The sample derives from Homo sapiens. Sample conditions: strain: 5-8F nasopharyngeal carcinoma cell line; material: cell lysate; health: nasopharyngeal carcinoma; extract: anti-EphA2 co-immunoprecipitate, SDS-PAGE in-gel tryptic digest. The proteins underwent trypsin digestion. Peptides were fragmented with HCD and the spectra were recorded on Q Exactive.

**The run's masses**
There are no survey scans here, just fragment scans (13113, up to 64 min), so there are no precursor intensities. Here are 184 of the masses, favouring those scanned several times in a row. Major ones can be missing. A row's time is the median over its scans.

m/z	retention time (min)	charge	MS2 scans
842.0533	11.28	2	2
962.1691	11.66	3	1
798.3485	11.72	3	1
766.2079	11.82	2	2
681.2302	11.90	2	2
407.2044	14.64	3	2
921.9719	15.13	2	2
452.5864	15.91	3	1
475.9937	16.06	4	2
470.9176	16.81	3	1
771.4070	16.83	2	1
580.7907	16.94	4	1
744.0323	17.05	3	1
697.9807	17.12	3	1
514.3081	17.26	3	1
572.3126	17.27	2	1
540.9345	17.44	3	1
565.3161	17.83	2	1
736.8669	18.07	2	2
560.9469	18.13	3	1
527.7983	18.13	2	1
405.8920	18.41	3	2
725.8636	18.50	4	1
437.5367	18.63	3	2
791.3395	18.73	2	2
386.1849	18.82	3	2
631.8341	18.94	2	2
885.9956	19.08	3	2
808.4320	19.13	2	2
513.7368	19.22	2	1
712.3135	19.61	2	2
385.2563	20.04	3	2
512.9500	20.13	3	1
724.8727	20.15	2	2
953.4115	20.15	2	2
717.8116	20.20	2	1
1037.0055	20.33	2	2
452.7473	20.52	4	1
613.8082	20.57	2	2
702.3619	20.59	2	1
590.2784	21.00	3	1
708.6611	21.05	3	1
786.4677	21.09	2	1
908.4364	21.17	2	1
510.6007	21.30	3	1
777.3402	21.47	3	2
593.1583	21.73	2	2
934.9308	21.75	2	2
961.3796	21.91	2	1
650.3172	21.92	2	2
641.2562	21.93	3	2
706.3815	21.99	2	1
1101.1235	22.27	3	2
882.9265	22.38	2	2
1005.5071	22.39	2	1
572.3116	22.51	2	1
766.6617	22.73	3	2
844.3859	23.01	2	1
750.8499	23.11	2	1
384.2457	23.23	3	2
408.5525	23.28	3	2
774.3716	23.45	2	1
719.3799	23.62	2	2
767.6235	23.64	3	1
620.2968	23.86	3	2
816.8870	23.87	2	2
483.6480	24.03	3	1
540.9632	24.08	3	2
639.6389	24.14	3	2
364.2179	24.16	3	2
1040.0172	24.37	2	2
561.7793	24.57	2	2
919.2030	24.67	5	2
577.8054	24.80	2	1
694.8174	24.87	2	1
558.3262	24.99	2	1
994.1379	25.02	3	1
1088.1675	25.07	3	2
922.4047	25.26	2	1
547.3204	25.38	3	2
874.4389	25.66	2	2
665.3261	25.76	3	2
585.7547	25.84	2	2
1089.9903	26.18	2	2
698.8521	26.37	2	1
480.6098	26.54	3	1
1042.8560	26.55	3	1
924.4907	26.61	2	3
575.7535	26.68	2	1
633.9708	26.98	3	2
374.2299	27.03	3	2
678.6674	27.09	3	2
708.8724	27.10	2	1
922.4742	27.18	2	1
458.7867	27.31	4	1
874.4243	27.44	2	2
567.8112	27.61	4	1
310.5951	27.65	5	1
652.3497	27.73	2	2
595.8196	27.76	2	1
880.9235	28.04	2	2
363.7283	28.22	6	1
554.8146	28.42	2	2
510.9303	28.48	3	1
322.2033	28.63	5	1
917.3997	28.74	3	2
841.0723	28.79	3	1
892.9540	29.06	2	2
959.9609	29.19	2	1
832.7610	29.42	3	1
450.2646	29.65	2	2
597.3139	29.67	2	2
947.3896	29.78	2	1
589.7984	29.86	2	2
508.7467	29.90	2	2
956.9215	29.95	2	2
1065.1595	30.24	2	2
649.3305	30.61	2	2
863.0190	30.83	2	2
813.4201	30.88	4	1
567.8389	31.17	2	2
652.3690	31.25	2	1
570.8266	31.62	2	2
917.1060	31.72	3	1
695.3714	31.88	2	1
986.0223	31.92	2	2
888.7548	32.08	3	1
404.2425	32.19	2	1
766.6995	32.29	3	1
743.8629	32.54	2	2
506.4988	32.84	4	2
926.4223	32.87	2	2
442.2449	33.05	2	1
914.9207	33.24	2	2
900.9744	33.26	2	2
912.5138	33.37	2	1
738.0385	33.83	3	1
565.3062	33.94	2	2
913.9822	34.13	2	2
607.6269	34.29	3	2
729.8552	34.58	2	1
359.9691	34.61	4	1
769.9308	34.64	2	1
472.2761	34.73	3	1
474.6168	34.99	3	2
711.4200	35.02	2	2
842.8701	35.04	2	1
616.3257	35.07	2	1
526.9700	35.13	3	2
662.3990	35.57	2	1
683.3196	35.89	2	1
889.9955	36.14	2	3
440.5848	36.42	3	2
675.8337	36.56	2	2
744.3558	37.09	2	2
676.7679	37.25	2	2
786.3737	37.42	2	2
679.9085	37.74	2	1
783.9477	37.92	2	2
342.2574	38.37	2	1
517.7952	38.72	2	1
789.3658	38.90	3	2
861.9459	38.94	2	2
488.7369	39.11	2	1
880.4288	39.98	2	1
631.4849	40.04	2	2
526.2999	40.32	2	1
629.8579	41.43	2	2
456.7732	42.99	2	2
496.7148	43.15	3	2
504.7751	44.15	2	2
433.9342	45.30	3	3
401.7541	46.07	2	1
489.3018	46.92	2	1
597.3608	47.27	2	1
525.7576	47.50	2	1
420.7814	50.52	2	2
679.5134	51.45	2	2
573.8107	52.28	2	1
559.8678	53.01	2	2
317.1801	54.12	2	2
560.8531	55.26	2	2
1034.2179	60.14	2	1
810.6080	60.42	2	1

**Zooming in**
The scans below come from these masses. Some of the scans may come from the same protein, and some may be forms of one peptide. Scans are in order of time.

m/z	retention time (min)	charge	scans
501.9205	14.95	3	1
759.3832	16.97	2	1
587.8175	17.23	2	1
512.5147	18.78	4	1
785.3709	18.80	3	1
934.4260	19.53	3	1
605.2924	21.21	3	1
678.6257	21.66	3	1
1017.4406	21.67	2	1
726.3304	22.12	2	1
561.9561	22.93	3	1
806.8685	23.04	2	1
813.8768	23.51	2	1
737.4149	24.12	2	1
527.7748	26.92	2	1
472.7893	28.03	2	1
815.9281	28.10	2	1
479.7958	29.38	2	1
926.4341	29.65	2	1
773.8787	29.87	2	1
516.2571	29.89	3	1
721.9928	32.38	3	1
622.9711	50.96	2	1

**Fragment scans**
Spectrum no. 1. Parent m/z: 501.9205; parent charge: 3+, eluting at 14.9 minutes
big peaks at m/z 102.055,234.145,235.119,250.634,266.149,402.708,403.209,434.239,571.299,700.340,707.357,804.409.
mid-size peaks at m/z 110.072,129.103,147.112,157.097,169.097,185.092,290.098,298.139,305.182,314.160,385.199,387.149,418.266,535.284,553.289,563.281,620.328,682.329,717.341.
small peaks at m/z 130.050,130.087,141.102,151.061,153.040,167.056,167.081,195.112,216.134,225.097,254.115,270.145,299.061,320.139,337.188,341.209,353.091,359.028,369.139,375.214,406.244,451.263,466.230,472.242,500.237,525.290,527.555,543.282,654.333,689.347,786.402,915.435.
Assigned peaks:
y1 +K	147.112
y2 +S	234.145
y3 +A	305.182
y4 +L	418.266
y6 +SD	620.328
y7 +S	707.357
y8 +P	804.409
y8²⁺	402.708
b2 +HP	235.119
b4 +PA	403.209
b5²⁺ +P	250.634
b6 +A	571.299
b7 +E	700.340
y1-H2O	129.103
y1-NH3	130.087
y2-H2O	216.134
y7-H2O	689.347
y8-H2O	786.402
y9-H2O	915.435
b3-H2O	314.160
b4-H2O	385.199
b6-H2O	553.289
b7-H2O	682.329
a4	375.214
internal-PA-CO	141.102
internal-PS-CO	157.097
internal-PS-H2O	167.081
internal-PA	169.097
internal-PS	185.092
internal-PP	195.112
internal-PPA	266.149
internal-SSD	290.098
internal-PAE	298.139
internal-PAPA	337.188
internal-PSSD	387.149
internal-PPAPA	434.239
internal-PAPAE	466.230
internal-PSSDL	500.237
internal-PPAPAE	563.281
E immonium	102.055
H immonium	110.072
Best hit: HPPAPAEPSSDLASK
Probability correct: 0.99

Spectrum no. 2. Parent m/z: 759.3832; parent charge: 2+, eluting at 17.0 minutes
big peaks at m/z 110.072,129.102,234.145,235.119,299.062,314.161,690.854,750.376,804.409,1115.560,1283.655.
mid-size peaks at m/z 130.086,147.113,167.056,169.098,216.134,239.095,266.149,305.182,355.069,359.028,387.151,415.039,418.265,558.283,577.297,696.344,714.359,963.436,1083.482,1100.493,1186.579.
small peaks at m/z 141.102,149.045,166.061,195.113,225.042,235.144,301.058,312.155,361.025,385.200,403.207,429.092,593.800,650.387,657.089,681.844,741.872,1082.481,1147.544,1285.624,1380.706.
Against scan 1, the neutral mass is about 14.01 Da heavier. Recurring here: scan 1's b2, b4, y1, y2, y3, y4 and y8. Moved by the same mass: scan 1's b7 to 714.359.
Assigned peaks:
y1 +K	147.113
y2 +S	234.145
y3 +A	305.182
y4 +L	418.265
y8	804.409
y11 +PAE[+14.0157]	1115.560
y11²⁺	558.283
y12²⁺ +A	593.800
y13 +P	1283.655
y14 +P	1380.706
y14²⁺	690.854
b2 +HP	235.119
b4 +PA	403.207
b7 +PAE[+14.0157]	714.359
b11	1100.493
y1-H2O	129.102
y1-NH3	130.086
y2-H2O	216.134
y14-H2O²⁺	681.844
b3-H2O	314.161
b4-H2O	385.200
b7-H2O	696.344
b11-H2O	1082.481
parent-H2O²⁺	750.376
internal-PA-CO	141.102
internal-PA	169.098
internal-PP	195.113
internal-PPA	266.149
internal-PAE[+14.0157]	312.155
internal-PSSD	387.151
internal-PPAPAE[+14.0157]	577.297
H immonium	110.072
Best hit: HPPAPAE[+14.0157]PSSDLASK
Probability correct: 0.85

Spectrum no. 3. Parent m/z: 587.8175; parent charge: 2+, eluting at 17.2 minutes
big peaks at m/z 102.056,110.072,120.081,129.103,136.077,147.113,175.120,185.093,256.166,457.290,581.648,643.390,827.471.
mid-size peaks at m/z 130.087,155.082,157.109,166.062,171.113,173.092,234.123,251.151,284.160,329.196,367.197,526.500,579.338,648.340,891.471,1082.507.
Assigned peaks:
y1 +K	147.113
y4 +PGR	457.290
y6 +SV	643.390
y8 +TM[+15.9949]	891.471
b2 +[+42.0106]-AA	185.093
b3 +V	284.160
y1-H2O	129.103
y1-NH3	130.087
y8-CH4SO	827.471
b4-H2O	367.197
a3	256.166
Best hit: [+42.0106]-AAVTM[+15.9949]SVPGRK
Probability correct: 0.99

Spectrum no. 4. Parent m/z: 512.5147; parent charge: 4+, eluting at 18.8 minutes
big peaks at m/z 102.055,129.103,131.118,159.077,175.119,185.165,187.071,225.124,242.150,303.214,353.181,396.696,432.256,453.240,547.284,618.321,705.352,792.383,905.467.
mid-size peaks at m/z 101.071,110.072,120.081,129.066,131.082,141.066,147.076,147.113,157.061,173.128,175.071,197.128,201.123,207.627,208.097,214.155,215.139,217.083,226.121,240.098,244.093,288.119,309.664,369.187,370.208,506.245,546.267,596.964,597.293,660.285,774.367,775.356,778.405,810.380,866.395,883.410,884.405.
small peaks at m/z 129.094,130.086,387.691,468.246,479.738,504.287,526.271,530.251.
Assigned peaks:
y1 +R	175.119
y2 +K	303.214
y3 +E	432.256
y4 +D	547.284
y5 +A	618.321
y5²⁺	309.664
y6 +S	705.352
y6²⁺	353.181
y7 +S	792.383
y7²⁺	396.696
y8 +L	905.467
y8²⁺	453.240
y10²⁺ +GE	546.267
b2 +LQ	242.150
b3 +Q	370.208
y3-H2O²⁺	207.627
y4-NH3	530.251
y7-H2O	774.367
y7-NH3	775.356
y7-H2O²⁺	387.691
b2-NH3	225.124
a2	214.155
internal-TG-CO	131.082
internal-TG-H2O	141.066
internal-SS-CO	147.076
internal-SS-H2O	157.061
internal-TG	159.077
internal-LS-CO	173.128
internal-SS	175.071
internal-GE	187.071
internal-LS	201.123
internal-ETG	288.119
Q immonium	101.071
E immonium	102.055
Best hit: LQQLKDETGELSSADEKR
Probability correct: 0.99

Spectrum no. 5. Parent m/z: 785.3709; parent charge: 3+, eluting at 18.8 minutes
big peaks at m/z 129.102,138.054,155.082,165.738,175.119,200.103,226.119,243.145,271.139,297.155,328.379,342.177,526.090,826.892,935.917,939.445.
Assigned peaks:
y15²⁺	826.892
b3 +GAA	200.103
b4 +A	271.139
b5 +A	342.177
y1-H2O	129.102
a4	243.145
Best hit: GAAAAAAAM[+15.9949]ASETSGHQGYQGFRK
Probability correct: 0.60

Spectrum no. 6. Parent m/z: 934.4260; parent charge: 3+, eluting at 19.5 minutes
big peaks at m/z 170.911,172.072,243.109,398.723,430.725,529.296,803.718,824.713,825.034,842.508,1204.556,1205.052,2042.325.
Assigned peaks:
y7²⁺	430.725
b2 +GN	172.072
b3 +A	243.109
y7-CH4SO²⁺	398.723
Best hit: GNASPGAATHDSLSDYGPQDSRPTPM[+15.9949]R
Probability correct: 0.60

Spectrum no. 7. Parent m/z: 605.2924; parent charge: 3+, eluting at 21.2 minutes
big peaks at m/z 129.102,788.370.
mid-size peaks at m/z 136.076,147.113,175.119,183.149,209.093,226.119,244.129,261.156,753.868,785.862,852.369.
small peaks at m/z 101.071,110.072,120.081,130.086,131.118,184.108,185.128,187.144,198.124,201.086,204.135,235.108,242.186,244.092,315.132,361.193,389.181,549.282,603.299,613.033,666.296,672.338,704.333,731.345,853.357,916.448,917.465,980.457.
Assigned peaks:
y1 +R	175.119
y2 +W	361.193
y5 +SAM[+15.9949]	666.296
y7 +GE	852.369
y8 +K	980.457
y12²⁺	704.333
y13²⁺ +Y	785.862
b2 +DK	244.129
y6-CH4SO	731.345
y7-CH4SO	788.370
y12-CH4SO²⁺	672.338
y13-CH4SO²⁺	753.868
b2-H2O	226.119
b3-H2O	389.181
Y immonium	136.076
Best hit: DKYAENLKGESAM[+15.9949]WR
Probability correct: 0.99

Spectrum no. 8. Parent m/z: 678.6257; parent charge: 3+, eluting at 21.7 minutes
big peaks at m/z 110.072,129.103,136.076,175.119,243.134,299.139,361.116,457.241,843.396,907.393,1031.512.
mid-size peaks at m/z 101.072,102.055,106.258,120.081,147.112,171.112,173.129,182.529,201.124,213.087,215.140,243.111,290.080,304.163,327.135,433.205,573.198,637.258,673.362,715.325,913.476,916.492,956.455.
Assigned peaks:
y1 +R	175.119
y2 +E	304.163
y3 +E	433.205
y7	907.393
b2 +C[+57.0215]E	290.080
b3 +A	361.116
b5 +PD	573.198
y7-CH4SO	843.396
Q immonium	101.072
E immonium	102.055
Best hit: C[+57.0215]EAPDANQQLQQAM[+15.9949]EER
Probability correct: 0.90

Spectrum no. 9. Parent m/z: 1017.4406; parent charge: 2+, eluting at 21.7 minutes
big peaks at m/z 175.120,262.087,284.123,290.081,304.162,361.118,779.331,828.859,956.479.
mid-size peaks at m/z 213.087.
Same neutral mass as scan 8, in a different charge state and at about the same time. Recurring here: that scan's b2, b3, y1 and y2.
Assigned peaks:
y1 +R	175.120
y2 +E	304.162
y6	779.331
b2 +C[+57.0215]E	290.081
b3 +A	361.118
y8-CH4SO	956.479
a2	262.087
internal-PD	213.087
internal-APD	284.123
Best hit: C[+57.0215]EAPDANQQLQQAM[+15.9949]EER
Probability correct: 0.90

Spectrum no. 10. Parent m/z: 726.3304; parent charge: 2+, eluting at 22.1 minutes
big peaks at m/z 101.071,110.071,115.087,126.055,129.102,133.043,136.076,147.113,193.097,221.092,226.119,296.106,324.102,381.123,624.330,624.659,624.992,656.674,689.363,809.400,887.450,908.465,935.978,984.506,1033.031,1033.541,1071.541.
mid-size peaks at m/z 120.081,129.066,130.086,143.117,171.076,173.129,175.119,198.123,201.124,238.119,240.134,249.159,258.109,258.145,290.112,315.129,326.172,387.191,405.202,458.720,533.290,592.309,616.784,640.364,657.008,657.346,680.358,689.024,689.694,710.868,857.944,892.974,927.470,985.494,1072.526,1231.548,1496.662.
Assigned peaks:
y1 +K	147.113
y3 +EE	405.202
y4 +K	533.290
y5 +F	680.358
y6 +E	809.400
y7 +V	908.465
y8 +Y	1071.541
y9 +C[+57.0215]	1231.548
b2 +GY	221.092
b3 +C[+57.0215]	381.123
y1-H2O	129.102
y1-NH3	130.086
y2-H2O	258.145
y3-H2O	387.191
a2	193.097
F immonium	120.081
C(cam) immonium	133.043
Y immonium	136.076
Best hit: GYC[+57.0215]YVEFKEEK
Probability correct: 0.99

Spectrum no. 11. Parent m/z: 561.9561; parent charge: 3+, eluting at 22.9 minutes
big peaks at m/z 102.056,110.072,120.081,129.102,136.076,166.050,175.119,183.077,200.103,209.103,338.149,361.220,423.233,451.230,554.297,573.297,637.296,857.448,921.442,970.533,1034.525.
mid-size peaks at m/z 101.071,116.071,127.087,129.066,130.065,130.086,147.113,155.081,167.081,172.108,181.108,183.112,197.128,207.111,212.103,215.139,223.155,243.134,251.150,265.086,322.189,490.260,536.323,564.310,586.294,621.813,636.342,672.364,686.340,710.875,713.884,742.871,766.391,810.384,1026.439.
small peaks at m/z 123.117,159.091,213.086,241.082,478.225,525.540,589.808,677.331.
Assigned peaks:
y1 +R	175.119
y3 +SV	361.220
y4 +E	490.260
y5 +M[+15.9949]	637.296
y8 +GQV	921.442
y9 +L	1034.525
y10²⁺ +H	586.294
y11²⁺ +A	621.813
y12²⁺ +E	686.340
y13²⁺ +L	742.871
b2 +AQ	200.103
y5-CH4SO	573.297
y6-CH4SO	672.364
y8-CH4SO	857.448
y9-CH4SO	970.533
y10-CH4SO²⁺	554.297
y12-H2O²⁺	677.331
y13-CH4SO²⁺	710.875
b2-NH3	183.077
a2	172.108
internal-AH-CO	181.108
internal-AH	209.103
internal-LE-CO	215.139
internal-HL-CO	223.155
internal-LE	243.134
internal-HL	251.150
internal-LEAH	451.230
Q immonium	101.071
E immonium	102.056
H immonium	110.072
Best hit: AQLEAHLGQVM[+15.9949]ESVR
Probability correct: 0.99

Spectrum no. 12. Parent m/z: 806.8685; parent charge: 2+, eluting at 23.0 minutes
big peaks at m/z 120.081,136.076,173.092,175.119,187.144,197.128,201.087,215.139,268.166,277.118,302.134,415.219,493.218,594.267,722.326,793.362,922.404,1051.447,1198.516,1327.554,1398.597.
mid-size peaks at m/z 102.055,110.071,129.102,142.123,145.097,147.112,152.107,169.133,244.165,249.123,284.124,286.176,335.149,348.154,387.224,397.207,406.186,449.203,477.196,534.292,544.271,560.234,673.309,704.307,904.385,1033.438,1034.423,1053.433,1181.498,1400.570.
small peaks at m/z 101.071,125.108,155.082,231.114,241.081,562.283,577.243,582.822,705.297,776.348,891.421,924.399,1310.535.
Assigned peaks:
y1 +R	175.119
y2 +C[+57.0215]	335.149
y3 +A	406.186
y4 +S	493.218
y5 +T	594.267
y6 +Q	722.326
y7 +A	793.362
y8 +E	922.404
y9 +E	1051.447
y10 +F	1198.516
y11 +E	1327.554
y12 +A	1398.597
b2 +LT	215.139
b3 +A	286.176
b4 +E	415.219
b5 +F	562.283
y5-NH3	577.243
y6-NH3	705.297
y9-H2O	1033.438
y9-NH3	1034.423
y10-NH3	1181.498
y11-NH3	1310.535
b2-H2O	197.128
b3-H2O	268.166
b4-H2O	397.207
b5-H2O	544.271
a2	187.144
a4	387.224
a5	534.292
internal-TA-CO	145.097
internal-TA-H2O	155.082
internal-TA	173.092
internal-AE	201.087
internal-EF-CO	249.123
internal-EF	277.118
internal-TAE-H2O	284.124
internal-TAE	302.134
internal-AEF	348.154
internal-TAEF	449.203
internal-AEFE	477.196
Q immonium	101.071
E immonium	102.055
F immonium	120.081
Best hit: LTAEFEEAQTSAC[+57.0215]R
Probability correct: 0.99

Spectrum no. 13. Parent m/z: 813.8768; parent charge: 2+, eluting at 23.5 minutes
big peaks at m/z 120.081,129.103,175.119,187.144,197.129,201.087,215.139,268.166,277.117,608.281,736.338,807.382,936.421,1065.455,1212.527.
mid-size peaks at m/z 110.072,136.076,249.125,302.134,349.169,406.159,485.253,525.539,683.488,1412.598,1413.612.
Against scan 12, this peptide measures about 14.02 Da heavier. Shared peaks include scan 12's b2 and y1. Shifted by that mass: that scan's y2 to 349.169, y5 to 608.281, y6 to 736.338, y7 to 807.382, y8 to 936.421.
Assigned peaks:
y1 +R	175.119
y2 +C[+71.0371]	349.169
y5 +TSA	608.281
y6 +Q	736.338
y7 +A	807.382
y8 +E	936.421
y9 +E	1065.455
y10 +F	1212.527
y12 +AE	1412.598
b2 +LT	215.139
b2-H2O	197.129
b3-H2O	268.166
a2	187.144
internal-AE	201.087
internal-EF-CO	249.125
internal-EF	277.117
internal-TAE	302.134
internal-EFE	406.159
F immonium	120.081
y12 isotope	1413.612
Best hit: LTAEFEEAQTSAC[+71.0371]R
Probability correct: 0.70

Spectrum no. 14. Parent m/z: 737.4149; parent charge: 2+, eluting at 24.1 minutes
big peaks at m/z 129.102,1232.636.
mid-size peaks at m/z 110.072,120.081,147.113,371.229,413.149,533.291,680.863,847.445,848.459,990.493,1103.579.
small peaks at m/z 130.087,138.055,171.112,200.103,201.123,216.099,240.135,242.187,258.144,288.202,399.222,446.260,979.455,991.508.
Assigned peaks:
y1 +K	147.113
y4 +GLE	446.260
y5 +S	533.291
y8 +SQV	847.445
y9 +E[+14.0157]	990.493
y10 +L	1103.579
y11 +E	1232.636
y12²⁺ +K	680.863
b2 +LK	242.187
b3 +E	371.229
y1-H2O	129.102
y1-NH3	130.087
y2-H2O	258.144
internal-GL	171.112
internal-SQ	216.099
Best hit: LKELE[+14.0157]SQVSGLEK
Probability correct: 0.90

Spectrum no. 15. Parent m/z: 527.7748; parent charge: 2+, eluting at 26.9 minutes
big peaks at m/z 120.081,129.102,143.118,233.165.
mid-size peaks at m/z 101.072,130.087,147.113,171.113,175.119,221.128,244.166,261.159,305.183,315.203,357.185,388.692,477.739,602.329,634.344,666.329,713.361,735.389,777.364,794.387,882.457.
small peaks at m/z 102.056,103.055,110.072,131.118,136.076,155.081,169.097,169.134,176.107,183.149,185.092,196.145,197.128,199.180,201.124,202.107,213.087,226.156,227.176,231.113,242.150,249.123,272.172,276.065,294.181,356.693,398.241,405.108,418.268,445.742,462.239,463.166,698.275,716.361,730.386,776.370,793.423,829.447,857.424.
Assigned peaks:
y1 +K	147.113
y2 +P	244.166
y3 +A	315.203
y4 +M[+15.9949]	462.239
y6 +GF	666.329
y7 +Q	794.387
b2 +FL	261.159
y1-H2O	129.102
y1-NH3	130.087
y2-H2O	226.156
y4-CH4SO	398.241
y6-CH4SO	602.329
y7-CH4SO	730.386
y7-NH3	777.364
a2	233.165
internal-AP	169.097
internal-LQ	242.150
Q immonium	101.072
F immonium	120.081
Best hit: FLQGFM[+15.9949]APK
Probability correct: 0.99

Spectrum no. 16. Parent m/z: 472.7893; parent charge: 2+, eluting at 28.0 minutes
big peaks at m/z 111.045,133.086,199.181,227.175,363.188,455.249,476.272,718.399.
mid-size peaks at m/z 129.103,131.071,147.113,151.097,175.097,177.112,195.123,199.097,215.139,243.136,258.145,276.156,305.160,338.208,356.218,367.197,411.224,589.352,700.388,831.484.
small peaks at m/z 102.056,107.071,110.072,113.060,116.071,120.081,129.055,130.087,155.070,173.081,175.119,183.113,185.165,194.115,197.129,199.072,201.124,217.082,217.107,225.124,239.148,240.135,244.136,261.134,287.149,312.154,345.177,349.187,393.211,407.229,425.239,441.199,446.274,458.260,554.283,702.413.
Assigned peaks:
y1 +K	147.113
y2 +E	276.156
y3 +S	363.188
y4 +L	476.272
y5 +I	589.352
y6 +E	718.399
y7 +I	831.484
b2 +LI	227.175
b3 +E	356.218
y1-H2O	129.103
y1-NH3	130.087
y2-H2O	258.145
y3-H2O	345.177
y4-H2O	458.260
y6-H2O	700.388
b3-H2O	338.208
a2	199.181
internal-LS-H2O	183.113
internal-SE-H2O	199.072
internal-LS	201.124
internal-IE-CO	215.139
internal-SE	217.082
internal-IE-H2O	225.124
internal-IE	243.136
E immonium	102.056
Best hit: LIEILSEK
Probability correct: 0.99

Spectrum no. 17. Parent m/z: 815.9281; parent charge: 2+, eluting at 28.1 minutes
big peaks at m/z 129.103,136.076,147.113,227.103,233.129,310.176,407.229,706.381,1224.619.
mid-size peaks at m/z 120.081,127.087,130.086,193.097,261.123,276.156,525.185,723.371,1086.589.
Assigned peaks:
y1 +K	147.113
y2 +Y	310.176
y3 +P	407.229
y13²⁺	723.371
b12	1224.619
y1-H2O	129.103
y1-NH3	130.086
internal-PY-CO	233.129
internal-PY	261.123
Y immonium	136.076
Best hit: KGPPDADGPLYLPYK
Probability correct: 0.90

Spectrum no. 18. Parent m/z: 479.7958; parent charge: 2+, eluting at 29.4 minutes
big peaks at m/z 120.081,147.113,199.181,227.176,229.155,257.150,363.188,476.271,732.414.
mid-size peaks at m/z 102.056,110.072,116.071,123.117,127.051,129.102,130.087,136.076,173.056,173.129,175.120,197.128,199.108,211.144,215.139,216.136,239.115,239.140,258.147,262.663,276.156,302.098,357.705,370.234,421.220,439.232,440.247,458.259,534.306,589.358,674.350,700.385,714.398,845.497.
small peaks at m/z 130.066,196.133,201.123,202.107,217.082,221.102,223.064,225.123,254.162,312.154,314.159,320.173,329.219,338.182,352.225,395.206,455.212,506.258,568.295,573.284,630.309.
Compared with scan 16, this peptide measures about 14.01 Da heavier. Shared peaks include that scan's b2, y1, y2, y3, y4 and y5. Shifted by that mass: that scan's b3 to 370.234, y6 to 732.414, y7 to 845.497.
Assigned peaks:
y1 +K	147.113
y2 +E	276.156
y3 +S	363.188
y4 +L	476.271
y5 +I	589.358
y6 +E[+14.0157]	732.414
y7 +I	845.497
b2 +LI	227.176
b3 +E[+14.0157]	370.234
y1-H2O	129.102
y1-NH3	130.087
y2-H2O	258.147
y4-H2O	458.259
y6-H2O	714.398
y6-H2O²⁺	357.705
b3-H2O	352.225
a2	199.181
internal-LS-CO	173.129
internal-LS	201.123
internal-SE	217.082
internal-IE[+14.0157]-CO	229.155
internal-IE[+14.0157]-H2O	239.140
internal-IE[+14.0157]	257.150
E immonium	102.056
Best hit: LIE[+14.0157]ILSEK
Probability correct: 0.90

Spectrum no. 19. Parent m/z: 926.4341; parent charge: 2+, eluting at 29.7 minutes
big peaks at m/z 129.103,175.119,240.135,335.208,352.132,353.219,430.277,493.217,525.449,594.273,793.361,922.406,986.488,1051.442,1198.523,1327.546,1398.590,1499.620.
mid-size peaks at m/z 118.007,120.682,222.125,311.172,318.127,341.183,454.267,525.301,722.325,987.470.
Compared with scan 12, this peptide measures about 239.13 Da heavier. The peaks in common include that scan's y5, y6, y7, y8, y9, y10, y11 and y12. Shifted by that mass: scan 12's b2 to 454.267 (b4 here), b3 to 525.301 (b5 here).
Assigned peaks:
y1 +R	175.119
y4 +SAC[+57.0215]	493.217
y5 +T	594.273
y6 +Q	722.325
y7 +A	793.361
y8 +E	922.406
y9 +E	1051.442
y10 +F	1198.523
y11 +E	1327.546
y12 +A	1398.590
y13 +T	1499.620
b2 +[-17.0265]-QK	240.135
b3 +L	353.219
b4 +T	454.267
b5 +A	525.301
y2-NH3	318.127
b2-H2O	222.125
b3-H2O	335.208
Best hit: [-17.0265]-QKLTAEFEEAQTSAC[+57.0215]R
Probability correct: 0.99

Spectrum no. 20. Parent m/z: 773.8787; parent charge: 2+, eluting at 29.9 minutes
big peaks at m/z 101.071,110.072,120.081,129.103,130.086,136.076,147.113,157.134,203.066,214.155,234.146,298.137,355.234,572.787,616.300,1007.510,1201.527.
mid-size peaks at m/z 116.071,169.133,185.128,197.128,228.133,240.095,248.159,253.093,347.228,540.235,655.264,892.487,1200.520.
Assigned peaks:
y1 +K	147.113
y2 +S	234.146
y3 +L	347.228
y8	892.487
y9 +D	1007.510
y10²⁺ +H	572.787
y11²⁺ +S	616.300
b2 +DS	203.066
b5 +LSH	540.235
b6 +D	655.264
b11	1200.520
y1-H2O	129.103
y1-NH3	130.086
b3-H2O	298.137
internal-LN	228.133
internal-HD	253.093
H immonium	110.072
F immonium	120.081
Best hit: DSLSHDFNGLNLSK
Probability correct: 0.99

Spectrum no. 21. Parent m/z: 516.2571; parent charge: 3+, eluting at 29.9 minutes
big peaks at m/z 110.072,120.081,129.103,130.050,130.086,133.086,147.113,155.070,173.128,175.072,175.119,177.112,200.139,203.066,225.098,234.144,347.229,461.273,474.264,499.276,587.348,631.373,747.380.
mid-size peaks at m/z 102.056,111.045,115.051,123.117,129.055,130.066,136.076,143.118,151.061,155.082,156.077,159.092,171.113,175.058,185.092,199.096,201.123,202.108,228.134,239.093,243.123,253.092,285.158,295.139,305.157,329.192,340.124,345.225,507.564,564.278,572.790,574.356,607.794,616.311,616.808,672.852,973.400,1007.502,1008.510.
Same neutral mass as scan 20, in a different charge state and at about the same time. The peaks in common include scan 20's b2, y1, y2, y3, y10²⁺ and y11²⁺.
Assigned peaks:
y1 +K	147.113
y2 +S	234.144
y3 +L	347.229
y4 +N	461.273
y5 +L	574.356
y6 +G	631.373
y10²⁺	572.790
y11²⁺ +S	616.311
y12²⁺ +L	672.852
b2 +DS	203.066
b9	973.400
y1-H2O	129.103
y1-NH3	130.086
y10-NH3²⁺	564.278
y11-NH3²⁺	607.794
a2	175.072
internal-GL-CO	143.118
internal-GL	171.113
internal-SL-CO	173.128
internal-LN-CO	200.139
internal-SL	201.123
internal-SH	225.098
internal-LN	228.134
internal-HD	253.092
internal-NGL	285.158
internal-SHD	340.124
H immonium	110.072
F immonium	120.081
y11²⁺ isotope	616.808
Best hit: DSLSHDFNGLNLSK
Probability correct: 0.99

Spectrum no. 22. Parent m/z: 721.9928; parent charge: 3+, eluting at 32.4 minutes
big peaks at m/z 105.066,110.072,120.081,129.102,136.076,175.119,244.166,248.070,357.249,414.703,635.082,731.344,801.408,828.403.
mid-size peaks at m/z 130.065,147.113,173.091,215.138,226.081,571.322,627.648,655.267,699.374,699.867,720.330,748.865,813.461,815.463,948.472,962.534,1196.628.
Assigned peaks: no ion series assigned
Best hit: no reliable match

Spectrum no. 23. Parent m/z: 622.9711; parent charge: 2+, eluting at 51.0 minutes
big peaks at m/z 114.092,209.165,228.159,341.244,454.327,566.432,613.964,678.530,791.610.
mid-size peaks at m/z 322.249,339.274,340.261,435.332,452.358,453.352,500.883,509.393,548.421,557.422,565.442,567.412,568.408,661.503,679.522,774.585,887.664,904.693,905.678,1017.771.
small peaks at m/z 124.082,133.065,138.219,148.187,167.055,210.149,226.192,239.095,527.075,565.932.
Assigned peaks: no ion series assigned
Best hit: unassigned

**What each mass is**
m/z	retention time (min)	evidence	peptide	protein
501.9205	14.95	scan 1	HPPAPAEPSSDLASK	RRBP1
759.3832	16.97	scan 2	HPPAPAE[+14.0157]PSSDLASK	RRBP1
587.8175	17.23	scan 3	[+42.0106]-AAVTM[+15.9949]SVPGRK	MYH14
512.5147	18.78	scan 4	LQQLKDETGELSSADEKR	UPF1
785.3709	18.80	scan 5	GAAAAAAAM[+15.9949]ASETSGHQGYQGFRK (uncertain)	TCF20, if the peptide is right
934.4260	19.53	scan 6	GNASPGAATHDSLSDYGPQDSRPTPM[+15.9949]R (uncertain)	TCF20, if the peptide is right
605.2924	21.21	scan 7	DKYAENLKGESAM[+15.9949]WR	GOLGA2
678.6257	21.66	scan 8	C[+57.0215]EAPDANQQLQQAM[+15.9949]EER	GOLGA2
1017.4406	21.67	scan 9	C[+57.0215]EAPDANQQLQQAM[+15.9949]EER	GOLGA2
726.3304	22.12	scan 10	GYC[+57.0215]YVEFKEEK	SART3
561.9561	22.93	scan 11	AQLEAHLGQVM[+15.9949]ESVR	GOLGA2
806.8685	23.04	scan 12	LTAEFEEAQTSAC[+57.0215]R	RRBP1
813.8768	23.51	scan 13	LTAEFEEAQTSAC[+71.0371]R (uncertain)	RRBP1, if the peptide is right
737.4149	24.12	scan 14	LKELE[+14.0157]SQVSGLEK	RRBP1
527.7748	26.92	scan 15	FLQGFM[+15.9949]APK	BAZ1B
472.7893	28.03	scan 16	LIEILSEK	RRBP1
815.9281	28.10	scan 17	KGPPDADGPLYLPYK	a variant or close relative of RRBP1
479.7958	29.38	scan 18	LIE[+14.0157]ILSEK	RRBP1
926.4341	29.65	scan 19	[-17.0265]-QKLTAEFEEAQTSAC[+57.0215]R	RRBP1
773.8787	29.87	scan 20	DSLSHDFNGLNLSK	UPF2
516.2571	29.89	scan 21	DSLSHDFNGLNLSK	UPF2
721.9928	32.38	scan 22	no label	-
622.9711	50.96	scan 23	no label	-

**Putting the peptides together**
- Scans 1, 2, 12, 14, 16, 17, 18 and 19: 6 peptides of Ribosome-binding protein 1 (RRBP1, Q9P2E9) or of its close relatives. Scan 13 may belong here too.
- Scans 7, 8, 9 and 11: 3 peptides of Golgin subfamily A member 2 (GOLGA2, Q08379). These scans cover residues 356-387 and 394-408 of its 1002 residues.